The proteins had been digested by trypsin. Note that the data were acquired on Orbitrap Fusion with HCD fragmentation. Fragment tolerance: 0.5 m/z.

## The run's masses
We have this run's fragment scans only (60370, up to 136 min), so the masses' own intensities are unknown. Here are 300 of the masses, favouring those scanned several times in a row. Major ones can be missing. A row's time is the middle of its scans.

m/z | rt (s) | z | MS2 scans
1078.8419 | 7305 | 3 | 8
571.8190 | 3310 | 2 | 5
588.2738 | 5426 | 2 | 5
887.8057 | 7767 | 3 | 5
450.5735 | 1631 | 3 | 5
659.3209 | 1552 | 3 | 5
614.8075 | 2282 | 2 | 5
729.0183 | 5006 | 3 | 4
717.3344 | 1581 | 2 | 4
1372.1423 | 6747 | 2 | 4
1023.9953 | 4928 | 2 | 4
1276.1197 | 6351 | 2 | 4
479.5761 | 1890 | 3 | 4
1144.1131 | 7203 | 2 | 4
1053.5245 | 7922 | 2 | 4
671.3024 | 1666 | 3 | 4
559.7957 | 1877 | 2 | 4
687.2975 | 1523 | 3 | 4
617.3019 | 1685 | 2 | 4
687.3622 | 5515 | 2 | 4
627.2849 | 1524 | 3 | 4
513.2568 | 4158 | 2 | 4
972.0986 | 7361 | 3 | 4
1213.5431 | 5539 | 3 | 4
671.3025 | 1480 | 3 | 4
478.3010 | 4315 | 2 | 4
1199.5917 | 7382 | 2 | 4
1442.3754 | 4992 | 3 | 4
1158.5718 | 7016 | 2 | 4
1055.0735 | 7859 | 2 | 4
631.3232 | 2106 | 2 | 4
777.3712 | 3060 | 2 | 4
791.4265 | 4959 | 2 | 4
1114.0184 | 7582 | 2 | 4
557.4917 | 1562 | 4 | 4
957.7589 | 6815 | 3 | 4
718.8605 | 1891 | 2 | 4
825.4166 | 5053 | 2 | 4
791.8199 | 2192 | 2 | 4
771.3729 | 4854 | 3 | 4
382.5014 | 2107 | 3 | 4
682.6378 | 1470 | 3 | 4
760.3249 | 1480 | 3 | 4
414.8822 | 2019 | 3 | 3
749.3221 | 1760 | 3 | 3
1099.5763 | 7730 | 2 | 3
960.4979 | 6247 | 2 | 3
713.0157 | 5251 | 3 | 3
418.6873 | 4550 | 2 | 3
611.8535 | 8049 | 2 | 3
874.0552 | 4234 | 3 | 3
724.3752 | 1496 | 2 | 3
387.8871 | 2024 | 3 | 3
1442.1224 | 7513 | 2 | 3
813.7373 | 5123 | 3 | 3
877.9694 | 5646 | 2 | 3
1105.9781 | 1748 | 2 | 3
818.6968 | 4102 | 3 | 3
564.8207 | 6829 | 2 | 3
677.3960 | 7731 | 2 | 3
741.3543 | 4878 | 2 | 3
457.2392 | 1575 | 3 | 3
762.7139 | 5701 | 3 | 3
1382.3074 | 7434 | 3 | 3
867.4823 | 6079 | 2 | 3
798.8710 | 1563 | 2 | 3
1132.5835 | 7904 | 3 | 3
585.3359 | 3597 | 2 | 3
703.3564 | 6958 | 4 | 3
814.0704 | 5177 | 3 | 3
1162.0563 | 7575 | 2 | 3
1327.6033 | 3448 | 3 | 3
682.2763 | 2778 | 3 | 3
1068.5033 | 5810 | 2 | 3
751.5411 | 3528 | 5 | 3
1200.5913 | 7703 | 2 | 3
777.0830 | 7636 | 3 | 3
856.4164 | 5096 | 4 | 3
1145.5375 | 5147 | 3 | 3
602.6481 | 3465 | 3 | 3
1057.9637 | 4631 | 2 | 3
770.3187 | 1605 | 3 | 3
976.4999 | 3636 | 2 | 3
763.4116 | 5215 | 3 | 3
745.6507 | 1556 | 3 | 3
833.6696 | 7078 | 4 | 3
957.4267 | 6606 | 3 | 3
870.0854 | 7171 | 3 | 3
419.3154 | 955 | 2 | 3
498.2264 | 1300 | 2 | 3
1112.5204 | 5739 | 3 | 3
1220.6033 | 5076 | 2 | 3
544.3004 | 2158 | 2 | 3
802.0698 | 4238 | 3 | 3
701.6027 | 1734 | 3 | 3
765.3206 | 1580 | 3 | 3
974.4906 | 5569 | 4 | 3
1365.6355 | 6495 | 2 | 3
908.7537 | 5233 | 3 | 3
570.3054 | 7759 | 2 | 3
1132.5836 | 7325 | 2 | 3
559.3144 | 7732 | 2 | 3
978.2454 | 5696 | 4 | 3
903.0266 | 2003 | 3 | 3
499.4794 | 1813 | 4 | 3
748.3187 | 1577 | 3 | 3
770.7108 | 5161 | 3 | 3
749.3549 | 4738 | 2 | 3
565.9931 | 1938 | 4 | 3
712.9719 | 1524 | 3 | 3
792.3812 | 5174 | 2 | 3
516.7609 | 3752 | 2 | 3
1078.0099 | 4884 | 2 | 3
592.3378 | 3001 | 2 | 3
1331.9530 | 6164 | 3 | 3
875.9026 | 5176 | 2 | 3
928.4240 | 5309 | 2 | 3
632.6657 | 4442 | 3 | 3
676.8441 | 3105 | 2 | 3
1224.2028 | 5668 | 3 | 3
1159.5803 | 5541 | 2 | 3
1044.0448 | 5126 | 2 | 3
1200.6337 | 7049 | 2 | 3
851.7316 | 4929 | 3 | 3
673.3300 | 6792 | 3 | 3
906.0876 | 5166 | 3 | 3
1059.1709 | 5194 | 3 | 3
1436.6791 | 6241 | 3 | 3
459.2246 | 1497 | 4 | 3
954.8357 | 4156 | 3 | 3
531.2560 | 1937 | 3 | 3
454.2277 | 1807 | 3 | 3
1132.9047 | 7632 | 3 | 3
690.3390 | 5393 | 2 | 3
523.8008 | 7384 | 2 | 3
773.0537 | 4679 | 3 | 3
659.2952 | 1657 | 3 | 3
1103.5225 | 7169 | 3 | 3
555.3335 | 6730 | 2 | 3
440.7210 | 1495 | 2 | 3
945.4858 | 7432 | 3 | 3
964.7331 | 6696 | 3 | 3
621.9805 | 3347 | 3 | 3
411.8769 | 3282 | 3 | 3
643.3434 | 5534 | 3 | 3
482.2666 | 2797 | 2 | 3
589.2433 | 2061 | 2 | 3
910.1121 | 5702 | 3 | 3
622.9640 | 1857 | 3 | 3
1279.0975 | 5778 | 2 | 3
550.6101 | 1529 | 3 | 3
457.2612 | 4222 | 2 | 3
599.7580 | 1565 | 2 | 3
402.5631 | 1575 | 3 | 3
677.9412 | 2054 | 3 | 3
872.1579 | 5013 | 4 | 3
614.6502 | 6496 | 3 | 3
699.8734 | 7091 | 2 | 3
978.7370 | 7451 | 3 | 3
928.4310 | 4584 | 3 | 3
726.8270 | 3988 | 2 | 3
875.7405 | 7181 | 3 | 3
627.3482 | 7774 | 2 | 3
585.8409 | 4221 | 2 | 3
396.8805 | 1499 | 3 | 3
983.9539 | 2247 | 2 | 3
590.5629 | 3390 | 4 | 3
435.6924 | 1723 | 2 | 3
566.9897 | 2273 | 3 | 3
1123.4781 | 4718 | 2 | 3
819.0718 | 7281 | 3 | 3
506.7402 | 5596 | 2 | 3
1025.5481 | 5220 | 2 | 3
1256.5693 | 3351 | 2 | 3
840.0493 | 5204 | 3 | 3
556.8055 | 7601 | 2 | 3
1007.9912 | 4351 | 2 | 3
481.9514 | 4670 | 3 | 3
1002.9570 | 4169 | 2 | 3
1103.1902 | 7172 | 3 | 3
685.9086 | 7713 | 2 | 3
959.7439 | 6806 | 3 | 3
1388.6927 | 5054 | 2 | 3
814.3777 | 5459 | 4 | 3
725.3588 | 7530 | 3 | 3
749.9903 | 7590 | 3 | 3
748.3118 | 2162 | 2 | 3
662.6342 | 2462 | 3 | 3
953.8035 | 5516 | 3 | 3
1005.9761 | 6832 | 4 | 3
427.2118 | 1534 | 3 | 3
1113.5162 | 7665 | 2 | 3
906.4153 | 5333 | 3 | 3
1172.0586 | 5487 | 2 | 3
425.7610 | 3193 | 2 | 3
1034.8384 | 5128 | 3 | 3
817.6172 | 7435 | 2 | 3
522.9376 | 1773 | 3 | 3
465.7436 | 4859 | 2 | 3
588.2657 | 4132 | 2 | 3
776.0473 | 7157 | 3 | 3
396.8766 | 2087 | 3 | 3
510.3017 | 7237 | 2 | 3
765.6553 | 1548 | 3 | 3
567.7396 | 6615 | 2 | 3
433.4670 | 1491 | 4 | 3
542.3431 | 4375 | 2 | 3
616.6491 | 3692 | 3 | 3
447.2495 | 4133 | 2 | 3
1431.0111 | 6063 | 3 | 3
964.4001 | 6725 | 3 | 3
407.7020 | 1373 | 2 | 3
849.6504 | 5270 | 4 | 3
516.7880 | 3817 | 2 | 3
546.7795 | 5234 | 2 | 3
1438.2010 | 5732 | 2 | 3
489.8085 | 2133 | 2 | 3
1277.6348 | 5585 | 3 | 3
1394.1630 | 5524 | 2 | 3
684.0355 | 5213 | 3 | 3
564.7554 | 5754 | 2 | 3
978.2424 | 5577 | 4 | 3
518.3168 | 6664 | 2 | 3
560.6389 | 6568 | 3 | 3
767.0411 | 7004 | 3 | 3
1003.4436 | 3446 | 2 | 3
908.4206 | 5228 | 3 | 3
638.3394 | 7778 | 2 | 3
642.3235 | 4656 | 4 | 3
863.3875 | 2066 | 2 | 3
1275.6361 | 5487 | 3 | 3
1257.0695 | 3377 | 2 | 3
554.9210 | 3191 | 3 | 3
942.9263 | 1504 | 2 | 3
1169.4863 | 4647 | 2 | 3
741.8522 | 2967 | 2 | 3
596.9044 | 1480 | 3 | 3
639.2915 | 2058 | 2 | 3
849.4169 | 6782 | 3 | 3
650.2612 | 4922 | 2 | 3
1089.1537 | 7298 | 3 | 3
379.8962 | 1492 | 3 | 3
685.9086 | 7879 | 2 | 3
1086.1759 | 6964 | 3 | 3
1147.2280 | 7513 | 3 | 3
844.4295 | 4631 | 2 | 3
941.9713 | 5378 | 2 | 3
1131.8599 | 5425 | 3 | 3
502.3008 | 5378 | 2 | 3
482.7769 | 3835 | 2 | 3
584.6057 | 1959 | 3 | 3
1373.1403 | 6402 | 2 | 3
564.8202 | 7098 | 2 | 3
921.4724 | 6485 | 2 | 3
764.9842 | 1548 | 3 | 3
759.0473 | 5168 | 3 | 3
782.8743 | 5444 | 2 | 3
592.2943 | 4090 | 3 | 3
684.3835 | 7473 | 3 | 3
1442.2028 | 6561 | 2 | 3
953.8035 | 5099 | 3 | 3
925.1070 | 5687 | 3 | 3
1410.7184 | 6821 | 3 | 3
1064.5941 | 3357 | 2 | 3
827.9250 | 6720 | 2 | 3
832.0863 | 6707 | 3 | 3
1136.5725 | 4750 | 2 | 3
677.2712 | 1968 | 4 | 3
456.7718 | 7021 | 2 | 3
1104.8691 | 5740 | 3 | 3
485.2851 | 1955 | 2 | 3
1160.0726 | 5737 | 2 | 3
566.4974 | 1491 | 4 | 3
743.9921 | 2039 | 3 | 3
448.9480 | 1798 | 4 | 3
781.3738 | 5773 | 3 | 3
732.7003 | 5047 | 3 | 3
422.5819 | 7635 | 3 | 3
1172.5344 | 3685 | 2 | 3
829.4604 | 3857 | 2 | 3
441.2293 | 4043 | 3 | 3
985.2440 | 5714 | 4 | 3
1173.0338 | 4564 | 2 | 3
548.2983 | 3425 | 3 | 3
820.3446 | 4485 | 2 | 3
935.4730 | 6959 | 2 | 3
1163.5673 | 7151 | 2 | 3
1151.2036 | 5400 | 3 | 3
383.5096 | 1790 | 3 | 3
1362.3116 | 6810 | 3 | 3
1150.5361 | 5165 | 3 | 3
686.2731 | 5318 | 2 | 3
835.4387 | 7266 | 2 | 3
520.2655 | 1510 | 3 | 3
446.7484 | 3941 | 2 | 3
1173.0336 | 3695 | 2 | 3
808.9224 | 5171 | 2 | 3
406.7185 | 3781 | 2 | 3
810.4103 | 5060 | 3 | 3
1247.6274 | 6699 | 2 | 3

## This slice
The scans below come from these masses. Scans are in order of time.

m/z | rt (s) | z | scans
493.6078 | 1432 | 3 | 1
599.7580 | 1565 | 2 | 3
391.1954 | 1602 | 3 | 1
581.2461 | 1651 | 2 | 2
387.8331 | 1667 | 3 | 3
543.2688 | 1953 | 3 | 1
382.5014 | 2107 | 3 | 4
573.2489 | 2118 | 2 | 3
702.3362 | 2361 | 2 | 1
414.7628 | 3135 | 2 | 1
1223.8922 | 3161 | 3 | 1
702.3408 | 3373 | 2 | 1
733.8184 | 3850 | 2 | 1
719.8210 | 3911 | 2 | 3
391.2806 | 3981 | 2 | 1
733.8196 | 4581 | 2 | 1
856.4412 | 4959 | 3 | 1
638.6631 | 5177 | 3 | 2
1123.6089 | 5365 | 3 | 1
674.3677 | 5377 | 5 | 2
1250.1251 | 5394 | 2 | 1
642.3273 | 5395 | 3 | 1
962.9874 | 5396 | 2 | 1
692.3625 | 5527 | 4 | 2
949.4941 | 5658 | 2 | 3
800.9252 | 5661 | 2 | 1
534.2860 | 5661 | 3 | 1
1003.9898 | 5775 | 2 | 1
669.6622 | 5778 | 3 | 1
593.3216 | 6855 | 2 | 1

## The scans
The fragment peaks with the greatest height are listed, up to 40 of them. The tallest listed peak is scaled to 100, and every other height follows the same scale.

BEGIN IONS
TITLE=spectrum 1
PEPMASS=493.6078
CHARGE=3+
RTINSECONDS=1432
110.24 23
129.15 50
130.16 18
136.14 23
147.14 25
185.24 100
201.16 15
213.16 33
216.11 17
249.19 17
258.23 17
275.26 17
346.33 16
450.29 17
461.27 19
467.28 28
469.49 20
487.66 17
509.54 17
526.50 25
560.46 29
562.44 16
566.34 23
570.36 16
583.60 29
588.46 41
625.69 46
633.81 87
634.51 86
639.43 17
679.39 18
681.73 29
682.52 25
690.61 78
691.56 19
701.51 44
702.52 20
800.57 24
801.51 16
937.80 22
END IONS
Fragment assignments: y_1 (147.14), y_2 (275.26), y_3 (346.33), y_5 (588.46), y_6 (701.51), y_7 (800.57), y_8 (937.80), y_8^2 (469.49), y_9^2 (526.50), y_10^2 (583.60), y_11^2 (633.81), y_12^2 (690.61), b_2 (213.16), b_6 (679.39), y_1-18 (129.15), y_2-17 (258.23), y_5-18 (570.36), a_2 (185.24), parent-18^3 (487.66), imm H (110.24), y_6 isotope (702.52), y_7 isotope (801.51)
Shortlist:
- VLTNNHVINQAQK, 99%

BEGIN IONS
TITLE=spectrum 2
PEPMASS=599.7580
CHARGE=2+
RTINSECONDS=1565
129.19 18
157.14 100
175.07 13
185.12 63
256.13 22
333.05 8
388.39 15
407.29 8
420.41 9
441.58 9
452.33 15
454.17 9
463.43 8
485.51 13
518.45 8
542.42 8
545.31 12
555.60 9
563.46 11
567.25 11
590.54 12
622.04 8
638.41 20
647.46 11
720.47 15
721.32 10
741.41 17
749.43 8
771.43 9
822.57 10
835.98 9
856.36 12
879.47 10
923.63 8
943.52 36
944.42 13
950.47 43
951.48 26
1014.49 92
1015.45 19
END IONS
Fragment assignments: y_4 (452.33), y_5 (567.25), y_6 (638.41), y_7 (741.41), y_8 (856.36), y_9 (943.52), y_10 (1014.49), b_2 (185.12), b_3 (256.13), b_10 (951.48), y_1-18 (129.19), y_9-18^2 (463.43), a_2 (157.14), y_9 isotope (944.42), y_10 isotope (1015.45)
Shortlist:
- AIASDCADGM[+15.9949]TK, 90%

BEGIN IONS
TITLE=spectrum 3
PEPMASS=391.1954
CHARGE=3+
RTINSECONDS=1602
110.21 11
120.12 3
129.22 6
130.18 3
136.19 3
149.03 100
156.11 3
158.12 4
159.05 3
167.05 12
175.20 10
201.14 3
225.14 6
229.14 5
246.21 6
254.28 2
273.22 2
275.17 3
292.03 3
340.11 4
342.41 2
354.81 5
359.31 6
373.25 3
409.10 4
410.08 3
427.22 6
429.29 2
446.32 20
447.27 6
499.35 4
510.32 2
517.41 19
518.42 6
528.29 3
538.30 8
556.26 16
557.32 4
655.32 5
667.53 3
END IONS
Fragment assignments: y_1 (175.20), y_2 (246.21), y_3 (359.31), y_4 (446.32), y_5 (517.41), y_7^2 (373.25), b_2 (225.14), b_3 (340.11), b_4 (427.22), b_5 (556.26), b_6 (655.32), y_1-17 (158.12), y_2-17 (229.14), y_4-17 (429.29), imm H (110.21), y_4 isotope (447.27), y_5 isotope (518.42), b_5 isotope (557.32)
Shortlist:
- HSDSEVASLAR, 99%

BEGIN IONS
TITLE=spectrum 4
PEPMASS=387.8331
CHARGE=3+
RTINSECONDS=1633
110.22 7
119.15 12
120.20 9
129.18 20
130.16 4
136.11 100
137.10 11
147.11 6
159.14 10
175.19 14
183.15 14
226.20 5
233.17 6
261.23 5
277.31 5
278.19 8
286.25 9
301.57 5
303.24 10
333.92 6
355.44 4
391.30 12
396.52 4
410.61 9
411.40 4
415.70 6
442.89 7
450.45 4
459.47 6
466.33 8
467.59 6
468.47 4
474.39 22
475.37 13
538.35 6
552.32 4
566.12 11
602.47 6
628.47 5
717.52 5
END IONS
Fragment assignments: y_1 (175.19), y_3 (391.30), y_4 (538.35), imm Y (136.11)
Shortlist:
- YNCDKM[+15.9949]ICR, 90%

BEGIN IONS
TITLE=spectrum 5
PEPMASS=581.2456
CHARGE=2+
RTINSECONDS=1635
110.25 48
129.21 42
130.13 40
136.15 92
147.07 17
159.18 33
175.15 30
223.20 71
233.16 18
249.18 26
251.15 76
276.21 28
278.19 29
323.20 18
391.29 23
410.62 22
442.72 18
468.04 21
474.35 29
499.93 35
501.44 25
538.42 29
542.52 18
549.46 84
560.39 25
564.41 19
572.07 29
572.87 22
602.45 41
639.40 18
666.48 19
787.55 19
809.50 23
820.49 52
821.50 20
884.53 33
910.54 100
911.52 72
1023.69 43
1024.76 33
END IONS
The same neutral mass as scan 4, at another charge and at about the same time. The peaks in common include scan 4's y_1, y_3 and y_4.
Fragment assignments: y_1 (175.15), y_3 (391.29), y_4 (538.42), y_5 (666.48), y_7 (884.53), y_8^2 (499.93), y_2 or b_2 (278.19), y_7^2 or b_7^2 (442.72)
Shortlist:
- YNCDKM[+15.9949]ICR, 90%

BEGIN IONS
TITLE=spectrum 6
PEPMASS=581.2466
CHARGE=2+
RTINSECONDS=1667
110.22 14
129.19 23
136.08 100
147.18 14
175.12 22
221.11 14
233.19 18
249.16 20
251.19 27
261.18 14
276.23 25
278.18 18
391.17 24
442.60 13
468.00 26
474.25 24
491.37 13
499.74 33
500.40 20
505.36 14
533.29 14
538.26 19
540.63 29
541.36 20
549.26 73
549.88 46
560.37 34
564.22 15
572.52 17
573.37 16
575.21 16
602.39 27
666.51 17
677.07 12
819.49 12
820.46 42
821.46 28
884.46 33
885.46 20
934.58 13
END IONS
Same neutral mass as scan 4, in a different charge state. Recurring here: that scan's y_1, y_3 and y_4.
Fragment assignments: y_1 (175.12), y_3 (391.17), y_4 (538.26), y_5 (666.51), y_7 (884.46), y_8^2 (499.74), y_2-17 or b_2-17 (261.18), y_2 or b_2 (278.18), parent-18^2 (572.52), y_7 isotope (885.46)
Shortlist:
- YNCDKM[+15.9949]ICR, 90%

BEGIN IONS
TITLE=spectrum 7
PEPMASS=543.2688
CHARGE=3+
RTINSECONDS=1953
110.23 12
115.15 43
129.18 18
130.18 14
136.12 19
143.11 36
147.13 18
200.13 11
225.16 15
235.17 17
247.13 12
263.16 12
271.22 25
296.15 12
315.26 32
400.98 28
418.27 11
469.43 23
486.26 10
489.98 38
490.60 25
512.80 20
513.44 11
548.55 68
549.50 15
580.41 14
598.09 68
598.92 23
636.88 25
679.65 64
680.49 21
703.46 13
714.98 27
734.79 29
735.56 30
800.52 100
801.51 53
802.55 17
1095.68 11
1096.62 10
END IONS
Fragment assignments: y_1 (147.13), y_3 (315.26), y_4 (418.27), y_7 (703.46), y_8 (800.52), y_8^2 (400.98), y_9^2 (469.43), y_10^2 (512.80), y_11 (1095.68), y_11^2 (548.55), y_12^2 (598.09), y_13^2 (679.65), b_2 (143.11), b_3 (271.22), y_1-18 (129.18), y_2-18 (200.13), a_2 (115.15), imm H (110.23), imm Y (136.12), y_8 isotope (801.51), y_11 isotope (1096.62)
Shortlist:
- AAQYVASHPGEVCPAK, 90%

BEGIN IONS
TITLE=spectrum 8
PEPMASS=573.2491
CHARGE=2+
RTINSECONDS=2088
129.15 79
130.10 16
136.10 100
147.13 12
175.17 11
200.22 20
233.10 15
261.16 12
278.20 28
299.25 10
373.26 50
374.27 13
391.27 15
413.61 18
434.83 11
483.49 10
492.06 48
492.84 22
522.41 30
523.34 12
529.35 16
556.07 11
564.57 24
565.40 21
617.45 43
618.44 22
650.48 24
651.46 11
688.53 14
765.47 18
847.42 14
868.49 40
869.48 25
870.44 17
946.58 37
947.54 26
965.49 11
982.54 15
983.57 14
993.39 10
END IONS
Relative to scan 5, the neutral mass is about 15.99 Da lighter. Recurring here: scan 5's y_1 and y_3. Moved by the same mass, divided by the ion's charge: scan 5's y_4 to 522.41, y_5 to 650.48, y_7 to 868.49, y_8^2 to 492.06.
Fragment assignments: y_1 (175.17), y_3 (391.27), y_4 (522.41), y_5 (650.48), y_6 (765.47), y_7 (868.49), y_8 (982.54), y_8^2 (492.06), y_3-18 (373.26), y_8-17 (965.49), b_2-17 or y_2-17 (261.16), y_2 or b_2 (278.20), y_7^2 or b_7^2 (434.83), parent-18^2 (564.57), y_4 isotope (523.34), y_5 isotope (651.46), y_7 isotope (869.48)
Shortlist:
- YNCDKMICR, 90%

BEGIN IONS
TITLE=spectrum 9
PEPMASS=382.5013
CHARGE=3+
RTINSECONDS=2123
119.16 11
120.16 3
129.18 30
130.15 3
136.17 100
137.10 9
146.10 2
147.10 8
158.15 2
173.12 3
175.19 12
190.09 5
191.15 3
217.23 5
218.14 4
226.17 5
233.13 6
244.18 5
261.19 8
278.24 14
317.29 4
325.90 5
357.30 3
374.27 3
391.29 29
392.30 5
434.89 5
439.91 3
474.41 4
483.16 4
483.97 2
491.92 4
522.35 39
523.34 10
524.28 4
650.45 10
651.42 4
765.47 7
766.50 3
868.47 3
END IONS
Same neutral mass as scan 8, at another charge. Recurring here: scan 8's y_1, y_3, y_4, y_5, y_6 and y_8^2.
Fragment assignments: y_1 (175.19), y_3 (391.29), y_4 (522.35), y_5 (650.45), y_5^2 (325.90), y_6 (765.47), y_8^2 (491.92), y_1-17 (158.15), y_2 or b_2 (278.24), imm Y (136.17), y_3 isotope (392.30), y_4 isotope (523.34), y_5 isotope (651.42), y_6 isotope (766.50)
Shortlist:
- YNCDKMICR, 90%

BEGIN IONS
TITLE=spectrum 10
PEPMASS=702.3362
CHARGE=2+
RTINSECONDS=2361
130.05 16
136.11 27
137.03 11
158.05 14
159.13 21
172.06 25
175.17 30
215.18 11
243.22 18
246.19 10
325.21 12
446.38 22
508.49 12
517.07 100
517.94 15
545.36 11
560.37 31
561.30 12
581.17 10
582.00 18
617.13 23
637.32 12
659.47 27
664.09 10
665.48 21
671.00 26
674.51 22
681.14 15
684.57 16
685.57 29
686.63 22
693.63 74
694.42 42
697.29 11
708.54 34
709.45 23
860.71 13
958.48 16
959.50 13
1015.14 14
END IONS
Fragment assignments: y_1 (175.17), y_6 (674.51), b_5 (517.07), b_7 (659.47), a_6 (560.37), y_4 or b_4 (446.38), b_10 or y_10 (958.48), parent-18^2 (693.63), b_5 isotope (517.94)
Shortlist:
- DNCLAAAALN[+0.9840]GVDR, 35%

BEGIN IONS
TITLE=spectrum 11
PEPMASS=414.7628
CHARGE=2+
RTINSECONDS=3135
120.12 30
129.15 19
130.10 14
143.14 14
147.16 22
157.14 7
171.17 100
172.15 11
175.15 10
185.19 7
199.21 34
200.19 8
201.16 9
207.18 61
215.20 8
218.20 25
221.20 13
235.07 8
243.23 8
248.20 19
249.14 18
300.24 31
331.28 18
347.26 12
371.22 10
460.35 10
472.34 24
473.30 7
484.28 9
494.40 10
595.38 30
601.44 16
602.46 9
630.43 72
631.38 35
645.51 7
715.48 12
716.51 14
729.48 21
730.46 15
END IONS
Fragment assignments: y_1 (147.16), y_2 (218.20), y_3 (331.28), y_4 (460.35), y_6 (630.43), y_7 (729.48), b_2 (199.21), y_1-18 (129.15), y_2-17 (201.16), a_2 (171.17), y_6 isotope (631.38)
Shortlist:
- VVGLELAK, 99%

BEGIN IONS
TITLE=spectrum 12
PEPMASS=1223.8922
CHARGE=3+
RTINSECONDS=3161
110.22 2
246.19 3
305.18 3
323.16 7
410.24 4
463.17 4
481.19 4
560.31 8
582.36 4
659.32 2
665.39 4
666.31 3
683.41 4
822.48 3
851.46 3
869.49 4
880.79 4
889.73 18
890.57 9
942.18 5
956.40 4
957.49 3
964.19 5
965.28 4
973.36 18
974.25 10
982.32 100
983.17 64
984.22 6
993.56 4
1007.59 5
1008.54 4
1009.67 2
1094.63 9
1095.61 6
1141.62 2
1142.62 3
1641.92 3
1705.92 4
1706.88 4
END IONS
Fragment assignments: -
Shortlist: no confident match

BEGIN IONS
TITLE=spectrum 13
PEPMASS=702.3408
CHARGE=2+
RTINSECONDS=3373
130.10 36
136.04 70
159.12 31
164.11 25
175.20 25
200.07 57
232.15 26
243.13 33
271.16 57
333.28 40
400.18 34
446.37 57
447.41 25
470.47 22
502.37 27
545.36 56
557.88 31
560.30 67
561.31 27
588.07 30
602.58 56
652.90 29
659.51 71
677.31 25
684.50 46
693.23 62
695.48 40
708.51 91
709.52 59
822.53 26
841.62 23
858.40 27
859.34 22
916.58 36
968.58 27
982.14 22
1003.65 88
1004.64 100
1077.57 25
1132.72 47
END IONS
Fragment assignments: y_1 (175.20), y_5 (560.30), b_3 (333.28), b_7 (659.51), y_10-18^2 (470.47), y_4 or b_4 (446.37), parent-18^2 (693.23), y_5 isotope (561.31)
Shortlist:
- DNCLAAAALNGVDR at M+1, 40%
- ELEDAQAGSGTIGR, 10%
The evidence is split between these peptides.

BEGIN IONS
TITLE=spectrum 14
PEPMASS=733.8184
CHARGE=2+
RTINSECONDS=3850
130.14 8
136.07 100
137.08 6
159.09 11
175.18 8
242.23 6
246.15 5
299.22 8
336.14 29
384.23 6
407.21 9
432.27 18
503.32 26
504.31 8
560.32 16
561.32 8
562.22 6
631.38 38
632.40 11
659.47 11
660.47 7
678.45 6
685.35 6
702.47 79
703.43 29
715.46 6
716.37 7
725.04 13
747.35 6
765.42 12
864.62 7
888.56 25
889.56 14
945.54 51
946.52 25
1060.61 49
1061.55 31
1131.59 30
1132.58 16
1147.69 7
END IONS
Fragment assignments: y_1 (175.18), y_2 (246.15), y_4 (432.27), y_5 (503.32), y_6 (631.38), y_7 (702.47), y_8 (888.56), y_9 (945.54), y_10 (1060.61), y_11 (1131.59), b_3 (336.14), b_4 (407.21), b_7 (765.42), y_7-17 (685.35), b_7-18 (747.35), parent-18^2 (725.04), imm Y (136.07), imm W (159.09), y_6 isotope (632.40), y_7 isotope (703.43), y_8 isotope (889.56), y_9 isotope (946.52), y_10 isotope (1061.55), y_11 isotope (1132.58)
Shortlist:
- DGYADGWAQAGT(+27.99)AR, 85%

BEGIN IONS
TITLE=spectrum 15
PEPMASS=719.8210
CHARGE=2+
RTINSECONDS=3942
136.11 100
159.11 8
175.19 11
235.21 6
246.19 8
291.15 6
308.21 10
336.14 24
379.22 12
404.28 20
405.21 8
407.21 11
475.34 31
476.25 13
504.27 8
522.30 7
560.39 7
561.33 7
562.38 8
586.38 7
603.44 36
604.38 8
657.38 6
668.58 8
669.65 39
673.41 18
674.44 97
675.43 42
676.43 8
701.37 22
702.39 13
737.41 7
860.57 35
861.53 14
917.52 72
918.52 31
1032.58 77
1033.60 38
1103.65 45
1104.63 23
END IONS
Compared with scan 14, this peptide measures about 27.99 Da lighter. Recurring here: scan 14's b_3, b_4, y_1 and y_2. Shifted by that mass: scan 14's y_4 to 404.28, y_5 to 475.34, y_6 to 603.44, y_7 to 674.44, y_8 to 860.57.
Fragment assignments: y_1 (175.19), y_2 (246.19), y_4 (404.28), y_5 (475.34), y_6 (603.44), y_7 (674.44), y_8 (860.57), y_9 (917.52), y_10 (1032.58), y_11 (1103.65), b_3 (336.14), b_4 (407.21), b_5 (522.30), y_6-17 (586.38), y_7-17 (657.38), b_5-18 (504.27), b_6-18 (561.33), a_3 (308.21), a_4 (379.22), a_7 (737.41), imm Y (136.11), imm W (159.11), y_5 isotope (476.25), y_6 isotope (604.38), y_7 isotope (675.43), y_8 isotope (861.53), y_9 isotope (918.52), y_10 isotope (1033.60), y_11 isotope (1104.63)
Shortlist:
- DGYADGWAQAGTAR, 99%

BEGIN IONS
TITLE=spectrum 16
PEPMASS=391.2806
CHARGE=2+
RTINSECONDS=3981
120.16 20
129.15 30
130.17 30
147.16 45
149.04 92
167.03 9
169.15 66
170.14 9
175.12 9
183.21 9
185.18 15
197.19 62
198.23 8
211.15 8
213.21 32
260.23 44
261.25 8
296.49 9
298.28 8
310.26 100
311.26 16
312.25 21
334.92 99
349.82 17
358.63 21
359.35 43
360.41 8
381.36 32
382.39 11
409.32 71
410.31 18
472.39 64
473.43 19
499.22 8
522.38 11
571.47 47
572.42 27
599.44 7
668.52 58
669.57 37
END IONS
Fragment assignments: y_1 (147.16), y_2 (260.23), y_3 (359.35), y_4 (472.39), y_5 (571.47), y_6 (668.52), y_6^2 (334.92), b_2 (211.15), b_3 (310.26), b_5 (522.38), y_1-18 (129.15), a_2 (183.21), y_3 isotope (360.41), y_4 isotope (473.43)
Shortlist:
- IPVLVIK, 99%

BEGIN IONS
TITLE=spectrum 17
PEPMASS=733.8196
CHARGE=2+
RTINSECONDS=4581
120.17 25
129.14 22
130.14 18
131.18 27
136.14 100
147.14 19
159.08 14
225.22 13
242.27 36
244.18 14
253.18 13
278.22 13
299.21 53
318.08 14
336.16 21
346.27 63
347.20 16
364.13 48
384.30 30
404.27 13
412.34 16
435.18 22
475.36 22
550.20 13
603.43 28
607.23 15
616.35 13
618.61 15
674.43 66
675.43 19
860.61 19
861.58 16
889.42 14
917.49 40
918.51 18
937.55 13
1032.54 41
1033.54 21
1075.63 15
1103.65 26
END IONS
Against scan 15, the neutral mass is about 28.00 Da heavier. Recurring here: that scan's y_4, y_5, y_6, y_7, y_8, y_9, y_10 and y_11. Moved by the same mass: scan 15's b_3 to 364.13, b_4 to 435.18, b_5 to 550.20.
Fragment assignments: y_4 (404.27), y_5 (475.36), y_6 (603.43), y_7 (674.43), y_8 (860.61), y_9 (917.49), y_10 (1032.54), y_11 (1103.65), b_3 (364.13), b_4 (435.18), b_5 (550.20), b_6 (607.23), b_3-18 (346.27), a_3 (336.16), imm Y (136.14), imm W (159.08), y_7 isotope (675.43), y_9 isotope (918.51), y_10 isotope (1033.54)
Shortlist:
- (+27.99)-DGYADGWAQAGTAR, 85%

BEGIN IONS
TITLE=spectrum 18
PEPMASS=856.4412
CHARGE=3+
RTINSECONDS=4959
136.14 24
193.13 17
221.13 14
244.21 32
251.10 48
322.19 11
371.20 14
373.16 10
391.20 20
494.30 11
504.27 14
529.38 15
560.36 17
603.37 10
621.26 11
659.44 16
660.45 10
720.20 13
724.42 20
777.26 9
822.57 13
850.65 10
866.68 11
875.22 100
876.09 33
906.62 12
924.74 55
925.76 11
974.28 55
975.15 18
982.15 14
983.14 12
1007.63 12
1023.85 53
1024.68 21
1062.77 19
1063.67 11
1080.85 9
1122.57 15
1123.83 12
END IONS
Fragment assignments: y_2 (244.21), y_5 (529.38), y_8 (906.62), y_16^2 (875.22), y_17^2 (924.74), y_18^2 (974.28), y_19^2 (1023.85), y_21^2 (1123.83), b_2 (221.13), b_3 (322.19), b_6 (621.26), b_4-18 (391.20), b_5-18 (504.27), b_6-18 (603.37), b_16-18^2 (822.57), a_2 (193.13), a_5 (494.30), y_14^2 or y_22-18^3 (777.26), parent-18^3 (850.65), imm Y (136.14)
Shortlist:
- GYTSLVVVPVGHHSVEDFN(+0.98)ATLPK, 85%

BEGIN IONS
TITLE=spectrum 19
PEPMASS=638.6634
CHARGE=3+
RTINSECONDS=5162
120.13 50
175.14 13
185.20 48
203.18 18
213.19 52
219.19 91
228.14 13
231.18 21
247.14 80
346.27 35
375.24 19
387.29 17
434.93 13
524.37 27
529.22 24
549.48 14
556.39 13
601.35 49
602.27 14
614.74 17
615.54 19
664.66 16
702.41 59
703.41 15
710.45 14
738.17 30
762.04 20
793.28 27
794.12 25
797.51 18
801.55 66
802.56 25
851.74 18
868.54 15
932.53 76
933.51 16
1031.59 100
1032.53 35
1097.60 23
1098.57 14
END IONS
Fragment assignments: y_1 (175.14), y_3 (387.29), y_4 (524.37), y_5 (710.45), y_6 (797.51), y_7 (868.54), y_7^2 (434.93), y_9 (1097.60), y_9^2 (549.48), y_10^2 (614.74), y_11^2 (664.66), y_12^2 (738.17), y_14^2 (851.74), b_2 (213.19), a_2 (185.20), y_9 isotope (1098.57)
Shortlist:
- VLVQM(+15.99)VMNDASWHLVR, 90%
- VLVQMVM(+15.99)NDASWHLVR, 5%
The doubt is over which residue is modified.

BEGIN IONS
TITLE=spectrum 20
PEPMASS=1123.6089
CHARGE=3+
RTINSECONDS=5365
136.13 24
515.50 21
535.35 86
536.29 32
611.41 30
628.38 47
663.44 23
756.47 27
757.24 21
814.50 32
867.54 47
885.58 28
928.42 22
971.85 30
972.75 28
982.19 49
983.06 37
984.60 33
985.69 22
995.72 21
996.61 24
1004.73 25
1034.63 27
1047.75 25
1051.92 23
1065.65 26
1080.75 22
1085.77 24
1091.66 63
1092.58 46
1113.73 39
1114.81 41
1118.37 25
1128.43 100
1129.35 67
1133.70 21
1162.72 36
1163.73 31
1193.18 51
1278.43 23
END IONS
Fragment assignments: y_5 (535.35), y_6 (663.44), y_9 (1034.63), y_10 (1091.66), y_11 (1162.72), y_18^2 (928.42), y_19^2 (971.85), y_22^2 (1128.43), b_6 (628.38), b_8 (814.50), b_9 (885.58), b_10 (984.60), b_11 (1113.73), b_30^3 (996.61), b_6-17 (611.41), b_9-18 (867.54), a_11 (1085.77), y_5 isotope (536.29), b_10 isotope (985.69), y_10 isotope (1092.58), y_11 isotope (1163.73)
Shortlist:
- GKTDLISVAVEPTDSPVIAQALAGEEIKPGPHK at M+1, 60%
- GKTDLISVAVEPTDSPVIAQ(+0.98)ALAGEEIKPGPHK, 25%
A deamidated peptide is hard to tell from a heavier isotope of the unmodified one.

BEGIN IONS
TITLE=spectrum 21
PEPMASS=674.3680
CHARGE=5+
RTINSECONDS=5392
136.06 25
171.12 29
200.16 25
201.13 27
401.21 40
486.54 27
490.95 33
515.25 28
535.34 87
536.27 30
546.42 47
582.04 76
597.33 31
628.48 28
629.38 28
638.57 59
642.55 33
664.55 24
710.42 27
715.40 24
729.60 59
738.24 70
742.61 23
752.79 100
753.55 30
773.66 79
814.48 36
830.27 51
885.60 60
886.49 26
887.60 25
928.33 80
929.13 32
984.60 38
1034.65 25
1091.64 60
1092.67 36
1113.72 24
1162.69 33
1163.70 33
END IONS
Fragment assignments: y_5 (535.34), y_9 (1034.65), y_10 (1091.64), y_10^2 (546.42), y_11 (1162.69), y_11^2 (582.04), y_12^2 (638.57), y_14^2 (738.24), y_15^2 (773.66), y_16^2 (830.27), y_18^2 (928.33), y_22^3 (752.79), b_5 (515.25), b_6 (628.48), b_7 (715.40), b_8 (814.48), b_9 (885.60), b_10 (984.60), b_11 (1113.72), y_5 isotope (536.27), b_9 isotope (886.49), y_10 isotope (1092.67)
Shortlist:
- GKTDLISVAVEPTDSPVIAQALAGEEIKPGPHK, 99%

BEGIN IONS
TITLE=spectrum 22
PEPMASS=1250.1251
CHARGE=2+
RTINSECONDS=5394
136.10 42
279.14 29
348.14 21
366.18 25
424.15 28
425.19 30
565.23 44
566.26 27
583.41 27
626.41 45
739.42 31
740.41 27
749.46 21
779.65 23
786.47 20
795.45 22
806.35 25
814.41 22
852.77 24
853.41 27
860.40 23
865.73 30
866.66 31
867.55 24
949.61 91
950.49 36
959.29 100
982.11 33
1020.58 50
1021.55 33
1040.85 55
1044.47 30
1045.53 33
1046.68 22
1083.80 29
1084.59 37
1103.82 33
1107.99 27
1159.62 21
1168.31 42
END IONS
Fragment assignments: y_4 (424.15), y_6 (626.41), y_7 (739.42), y_9 (949.61), y_10 (1020.58), y_16^2 (853.41), y_18^2 (959.29), y_19^2 (1040.85), b_6 (583.41), b_8 (795.45), b_6-18 (565.23), imm Y (136.10), y_9 isotope (950.49), y_10 isotope (1021.55)
Shortlist:
- SSGTSYPDVLKCLKAPILSDSSCK, 90%

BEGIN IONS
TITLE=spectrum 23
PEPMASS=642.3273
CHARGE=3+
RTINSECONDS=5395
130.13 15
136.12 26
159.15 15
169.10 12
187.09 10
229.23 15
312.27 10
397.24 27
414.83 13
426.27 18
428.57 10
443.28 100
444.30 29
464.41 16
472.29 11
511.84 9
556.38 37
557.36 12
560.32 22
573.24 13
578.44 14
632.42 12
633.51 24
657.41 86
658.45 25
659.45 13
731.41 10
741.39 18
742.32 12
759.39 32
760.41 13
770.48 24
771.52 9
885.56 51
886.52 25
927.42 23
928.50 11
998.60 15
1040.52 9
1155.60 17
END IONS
Fragment assignments: y_4 (443.28), y_5 (556.38), y_6 (657.41), y_7 (770.48), y_8 (885.56), y_9 (998.60), b_4 (472.29), b_5 (573.24), b_6 (759.39), b_8 (927.42), b_8^2 (464.41), b_9 (1040.52), b_10 (1155.60), b_10^2 (578.44), y_4-17 (426.27), b_6-18 (741.39), b_9-18^2 (511.84), a_6 (731.41), imm Y (136.12), imm W (159.15), y_4 isotope (444.30), y_5 isotope (557.36), y_6 isotope (658.45), b_6 isotope (760.41), y_7 isotope (771.52), y_8 isotope (886.52), b_8 isotope (928.50)
Shortlist:
- GNHYTWPAIDITLPGNR, 99%

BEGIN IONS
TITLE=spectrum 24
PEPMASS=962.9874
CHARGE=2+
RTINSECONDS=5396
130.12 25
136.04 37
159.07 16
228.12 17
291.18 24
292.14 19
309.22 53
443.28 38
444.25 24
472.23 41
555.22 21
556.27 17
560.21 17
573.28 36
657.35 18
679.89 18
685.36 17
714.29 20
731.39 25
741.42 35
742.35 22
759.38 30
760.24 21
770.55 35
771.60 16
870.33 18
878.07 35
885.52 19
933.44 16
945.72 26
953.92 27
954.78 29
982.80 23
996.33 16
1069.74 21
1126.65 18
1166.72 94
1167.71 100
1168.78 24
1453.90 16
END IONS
The same neutral mass as scan 23, at another charge and at about the same time. Shared peaks include that scan's b_4, b_5, b_6, y_4, y_6, y_7 and y_8.
Fragment assignments: y_4 (443.28), y_6 (657.35), y_7 (770.55), y_8 (885.52), y_10 (1069.74), y_11 (1166.72), y_13 (1453.90), b_3 (309.22), b_4 (472.23), b_5 (573.28), b_6 (759.38), b_12^2 (685.36), b_3-18 (291.18), b_5-18 (555.22), b_6-18 (741.42), a_6 (731.39), parent-18^2 (953.92), imm Y (136.04), imm W (159.07), y_7 isotope (771.60)
Shortlist:
- GNHYTWPAIDITLPGNR, 99%

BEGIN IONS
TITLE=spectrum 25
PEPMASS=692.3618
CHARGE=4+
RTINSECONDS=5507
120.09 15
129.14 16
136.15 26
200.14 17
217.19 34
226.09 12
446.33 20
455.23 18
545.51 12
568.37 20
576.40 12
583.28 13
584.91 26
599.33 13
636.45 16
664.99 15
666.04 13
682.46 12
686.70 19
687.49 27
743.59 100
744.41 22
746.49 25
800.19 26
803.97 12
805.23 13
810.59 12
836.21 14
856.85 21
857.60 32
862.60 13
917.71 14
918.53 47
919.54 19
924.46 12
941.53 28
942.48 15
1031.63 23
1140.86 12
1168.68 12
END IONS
Fragment assignments: y_4 (446.33), y_5 (545.51), y_8 (746.49), y_10 (918.53), y_11 (1031.63), y_13^2 (636.45), y_15^2 (743.59), y_17^2 (856.85), y_22^2 (1140.86), b_8 (941.53), b_8-17 (924.46), a_2 (217.19), b_10^2 or y_12^2 (584.91), y_16^2 or b_14^2 (800.19), y_12 or b_10 (1168.68), y_10 isotope (919.54), b_8 isotope (942.48)
Shortlist:
- MLNKPVEELNIITCHLGN[+0.9840]GGSVSAIR, 85%

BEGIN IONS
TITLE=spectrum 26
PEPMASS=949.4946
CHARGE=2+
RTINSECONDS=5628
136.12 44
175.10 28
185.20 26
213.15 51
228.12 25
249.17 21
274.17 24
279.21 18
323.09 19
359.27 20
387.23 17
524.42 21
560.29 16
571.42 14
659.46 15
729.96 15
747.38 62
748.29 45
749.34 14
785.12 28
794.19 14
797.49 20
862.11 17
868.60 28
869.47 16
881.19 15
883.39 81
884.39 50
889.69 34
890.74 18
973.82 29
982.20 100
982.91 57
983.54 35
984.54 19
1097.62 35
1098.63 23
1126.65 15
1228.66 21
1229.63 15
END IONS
Compared with scan 19, this peptide measures about 15.99 Da lighter. The peaks in common include scan 19's b_2, y_1, y_3, y_4, y_6, y_7 and y_9. Shifted by that mass, divided by the ion's charge: scan 19's y_12^2 to 729.96.
Fragment assignments: y_1 (175.10), y_2 (274.17), y_3 (387.23), y_4 (524.42), y_6 (797.49), y_7 (868.60), y_8 (983.54), y_9 (1097.62), y_10 (1228.66), y_12^2 (729.96), y_13^2 (794.19), b_2 (213.15), b_5 (571.42), y_13-18^2 (785.12), a_2 (185.20), y_7 isotope (869.47), y_8 isotope (984.54), y_9 isotope (1098.63), y_10 isotope (1229.63)
Shortlist:
- VLVQMVMNDASWHLVR, 99%

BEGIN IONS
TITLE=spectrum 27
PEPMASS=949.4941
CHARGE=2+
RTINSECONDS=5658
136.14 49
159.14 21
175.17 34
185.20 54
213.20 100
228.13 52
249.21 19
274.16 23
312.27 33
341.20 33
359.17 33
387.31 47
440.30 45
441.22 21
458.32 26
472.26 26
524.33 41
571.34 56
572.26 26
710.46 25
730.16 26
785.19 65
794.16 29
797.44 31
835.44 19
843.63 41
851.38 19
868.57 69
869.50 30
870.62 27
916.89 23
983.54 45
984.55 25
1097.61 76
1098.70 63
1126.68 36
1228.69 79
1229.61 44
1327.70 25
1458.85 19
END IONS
The same precursor as scan 26. Recurring here: scan 26's y_4, y_6, y_7, y_8, y_9, y_10, y_12^2 and y_13^2.
Fragment assignments: y_1 (175.17), y_2 (274.16), y_3 (387.31), y_4 (524.33), y_5 (710.46), y_6 (797.44), y_7 (868.57), y_8 (983.54), y_9 (1097.61), y_10 (1228.69), y_11 (1327.70), y_12 (1458.85), y_12^2 (730.16), y_13^2 (794.16), y_14^2 (843.63), b_2 (213.20), b_3 (312.27), b_4 (440.30), b_5 (571.34), a_2 (185.20), imm W (159.14), b_5 isotope (572.26), y_7 isotope (869.50), y_8 isotope (984.55), y_9 isotope (1098.70), y_10 isotope (1229.61)
Shortlist:
- VLVQMVMNDASWHLVR, 99%

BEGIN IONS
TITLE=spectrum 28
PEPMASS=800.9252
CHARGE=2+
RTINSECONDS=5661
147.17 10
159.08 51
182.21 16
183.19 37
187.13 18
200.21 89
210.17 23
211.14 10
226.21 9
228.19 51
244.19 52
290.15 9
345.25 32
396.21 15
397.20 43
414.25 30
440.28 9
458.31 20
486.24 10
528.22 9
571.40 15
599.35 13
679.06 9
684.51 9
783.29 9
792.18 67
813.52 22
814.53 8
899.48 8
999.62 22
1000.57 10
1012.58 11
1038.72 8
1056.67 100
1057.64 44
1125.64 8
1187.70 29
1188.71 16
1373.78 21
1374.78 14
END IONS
Fragment assignments: y_1 (147.17), y_2 (244.19), y_3 (345.25), y_4 (458.31), y_5 (571.40), y_6 (684.51), y_7 (813.52), y_9 (999.62), y_10 (1056.67), y_11 (1187.70), y_12 (1373.78), b_2 (228.19), b_3 (414.25), y_2-18 (226.21), y_4-18 (440.28), y_10-18 (1038.72), b_2-18 (210.17), b_3-18 (396.21), b_3-17 (397.20), b_4-17 (528.22), b_8-18 (899.48), b_9-18 (1012.58), b_10-18 (1125.64), a_2 (200.21), parent-18^2 (792.18), imm W (159.08), y_7 isotope (814.53), y_9 isotope (1000.57), y_10 isotope (1057.64), y_11 isotope (1188.71), y_12 isotope (1374.78)
Shortlist:
- QVWMGGEELILTPK, 99%

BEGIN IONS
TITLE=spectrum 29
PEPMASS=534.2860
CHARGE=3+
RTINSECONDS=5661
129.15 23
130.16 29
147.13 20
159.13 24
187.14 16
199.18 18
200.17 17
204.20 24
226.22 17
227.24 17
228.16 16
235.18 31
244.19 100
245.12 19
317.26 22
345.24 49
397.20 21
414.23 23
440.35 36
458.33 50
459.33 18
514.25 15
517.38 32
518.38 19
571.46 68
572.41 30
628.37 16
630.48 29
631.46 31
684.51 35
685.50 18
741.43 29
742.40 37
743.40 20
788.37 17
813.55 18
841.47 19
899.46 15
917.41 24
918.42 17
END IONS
The same neutral mass as scan 28, at another charge and at about the same time. Shared peaks include that scan's b_3, y_1, y_2, y_3, y_4, y_5, y_6 and y_7.
Fragment assignments: y_1 (147.13), y_2 (244.19), y_3 (345.24), y_4 (458.33), y_5 (571.46), y_6 (684.51), y_7 (813.55), b_3 (414.23), b_7 (788.37), b_8 (917.41), y_1-18 (129.15), y_1-17 (130.16), y_2-18 (226.22), y_2-17 (227.24), y_4-18 (440.35), b_3-17 (397.20), imm W (159.13), y_6 isotope (685.50), b_8 isotope (918.42)
Shortlist:
- QVWMGGEELILTPK, 99%

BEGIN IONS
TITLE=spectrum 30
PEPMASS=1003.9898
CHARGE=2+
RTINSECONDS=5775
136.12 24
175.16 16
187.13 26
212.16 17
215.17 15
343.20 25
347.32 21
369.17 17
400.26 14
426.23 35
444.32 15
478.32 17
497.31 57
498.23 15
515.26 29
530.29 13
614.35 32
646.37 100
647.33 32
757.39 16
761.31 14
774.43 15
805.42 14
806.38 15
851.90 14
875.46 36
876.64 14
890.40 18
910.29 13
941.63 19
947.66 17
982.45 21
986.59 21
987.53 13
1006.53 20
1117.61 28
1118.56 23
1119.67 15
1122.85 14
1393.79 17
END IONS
Fragment assignments: y_3 (347.32), y_4 (478.32), y_6 (646.37), y_7 (774.43), y_8 (875.46), y_10 (1117.61), y_12 (1393.79), b_2 (215.17), b_3 (343.20), b_4 (444.32), b_5 (515.26), b_6 (614.35), b_7 (761.31), b_8 (890.40), y_7-17 (757.39), b_4-18 (426.23), b_5-18 (497.31), a_2 (187.13), b_9-17 or y_9-18 (986.59), y_6 isotope (647.33), y_8 isotope (876.64), y_10 isotope (1118.56)
Shortlist:
- DVQTAVFEIETQPAMAEK, 99%

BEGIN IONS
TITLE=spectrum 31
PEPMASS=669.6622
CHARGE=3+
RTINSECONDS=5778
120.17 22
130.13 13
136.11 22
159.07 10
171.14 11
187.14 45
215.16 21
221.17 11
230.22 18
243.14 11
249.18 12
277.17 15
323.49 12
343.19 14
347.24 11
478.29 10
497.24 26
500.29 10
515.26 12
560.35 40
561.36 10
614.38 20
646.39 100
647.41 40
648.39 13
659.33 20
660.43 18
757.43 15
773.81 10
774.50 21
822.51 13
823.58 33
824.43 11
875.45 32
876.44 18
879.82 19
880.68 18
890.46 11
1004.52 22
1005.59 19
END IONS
Same neutral mass as scan 30, at another charge and at about the same time. The peaks in common include that scan's b_5, b_6, b_8, y_3, y_4, y_6, y_7 and y_8.
Fragment assignments: y_3 (347.24), y_4 (478.29), y_6 (646.39), y_7 (774.50), y_8 (875.45), y_9 (1004.52), b_2 (215.16), b_3 (343.19), b_5 (515.26), b_6 (614.38), b_8 (890.46), y_1-17 (130.13), y_7-17 (757.43), b_5-18 (497.24), a_2 (187.14), imm F (120.17), y_6 isotope (647.41), y_8 isotope (876.44)
Shortlist:
- DVQTAVFEIETQPAMAEK, 99%

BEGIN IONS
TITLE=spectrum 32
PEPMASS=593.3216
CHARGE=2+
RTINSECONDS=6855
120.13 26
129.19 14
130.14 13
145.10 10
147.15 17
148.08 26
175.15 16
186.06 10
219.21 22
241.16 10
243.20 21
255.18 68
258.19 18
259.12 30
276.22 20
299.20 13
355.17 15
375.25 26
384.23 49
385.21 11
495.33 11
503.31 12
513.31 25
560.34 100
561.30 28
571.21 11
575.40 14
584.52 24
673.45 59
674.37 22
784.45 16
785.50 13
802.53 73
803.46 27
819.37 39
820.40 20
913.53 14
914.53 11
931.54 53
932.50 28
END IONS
Fragment assignments: y_1 (147.15), y_2 (276.22), y_3 (375.25), y_4 (503.31), y_5 (560.34), y_6 (673.45), y_7 (802.53), y_8 (931.54), b_2 (255.18), b_3 (384.23), b_4 (513.31), y_1-18 (129.19), y_2-18 (258.19), y_2-17 (259.12), y_7-18 (784.45), y_8-18 (913.53), b_4-18 (495.33), parent-18^2 (584.52), b_3 isotope (385.21), y_5 isotope (561.30), y_6 isotope (674.37), y_7 isotope (803.46), y_8 isotope (932.50)
Shortlist:
- (+27.99)-LLEELGQVEK, 85%

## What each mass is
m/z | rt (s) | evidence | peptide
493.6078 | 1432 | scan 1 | VLTNNHVINQAQK
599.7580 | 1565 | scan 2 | AIASDCADGM[+15.9949]TK
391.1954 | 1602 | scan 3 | HSDSEVASLAR
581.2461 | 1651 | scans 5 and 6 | YNCDKM[+15.9949]ICR
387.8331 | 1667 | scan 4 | YNCDKM[+15.9949]ICR
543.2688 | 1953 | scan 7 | AAQYVASHPGEVCPAK
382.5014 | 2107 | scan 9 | YNCDKMICR
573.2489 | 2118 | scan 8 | YNCDKMICR
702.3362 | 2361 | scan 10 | DNCLAAAALN[+0.9840]GVDR (only a guess)
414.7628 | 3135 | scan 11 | VVGLELAK
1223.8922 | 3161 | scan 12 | no label
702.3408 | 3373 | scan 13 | DNCLAAAALNGVDR at M+1 (only a guess)
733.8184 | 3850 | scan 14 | DGYADGWAQAGT(+27.99)AR
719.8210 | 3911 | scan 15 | DGYADGWAQAGTAR
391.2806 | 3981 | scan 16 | IPVLVIK
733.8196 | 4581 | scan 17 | (+27.99)-DGYADGWAQAGTAR
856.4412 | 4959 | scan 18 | GYTSLVVVPVGHHSVEDFN(+0.98)ATLPK
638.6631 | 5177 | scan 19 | VLVQM(+15.99)VMNDASWHLVR (site uncertain)
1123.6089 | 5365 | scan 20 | GKTDLISVAVEPTDSPVIAQALAGEEIKPGPHK at M+1 (uncertain)
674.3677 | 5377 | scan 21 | GKTDLISVAVEPTDSPVIAQALAGEEIKPGPHK
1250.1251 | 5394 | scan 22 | SSGTSYPDVLKCLKAPILSDSSCK
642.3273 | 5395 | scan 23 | GNHYTWPAIDITLPGNR
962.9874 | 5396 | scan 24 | GNHYTWPAIDITLPGNR
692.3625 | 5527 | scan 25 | MLNKPVEELNIITCHLGN[+0.9840]GGSVSAIR
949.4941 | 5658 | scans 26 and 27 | VLVQMVMNDASWHLVR
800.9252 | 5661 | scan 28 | QVWMGGEELILTPK
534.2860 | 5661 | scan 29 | QVWMGGEELILTPK
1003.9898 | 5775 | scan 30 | DVQTAVFEIETQPAMAEK
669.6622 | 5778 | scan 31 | DVQTAVFEIETQPAMAEK
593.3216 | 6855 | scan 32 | (+27.99)-LLEELGQVEK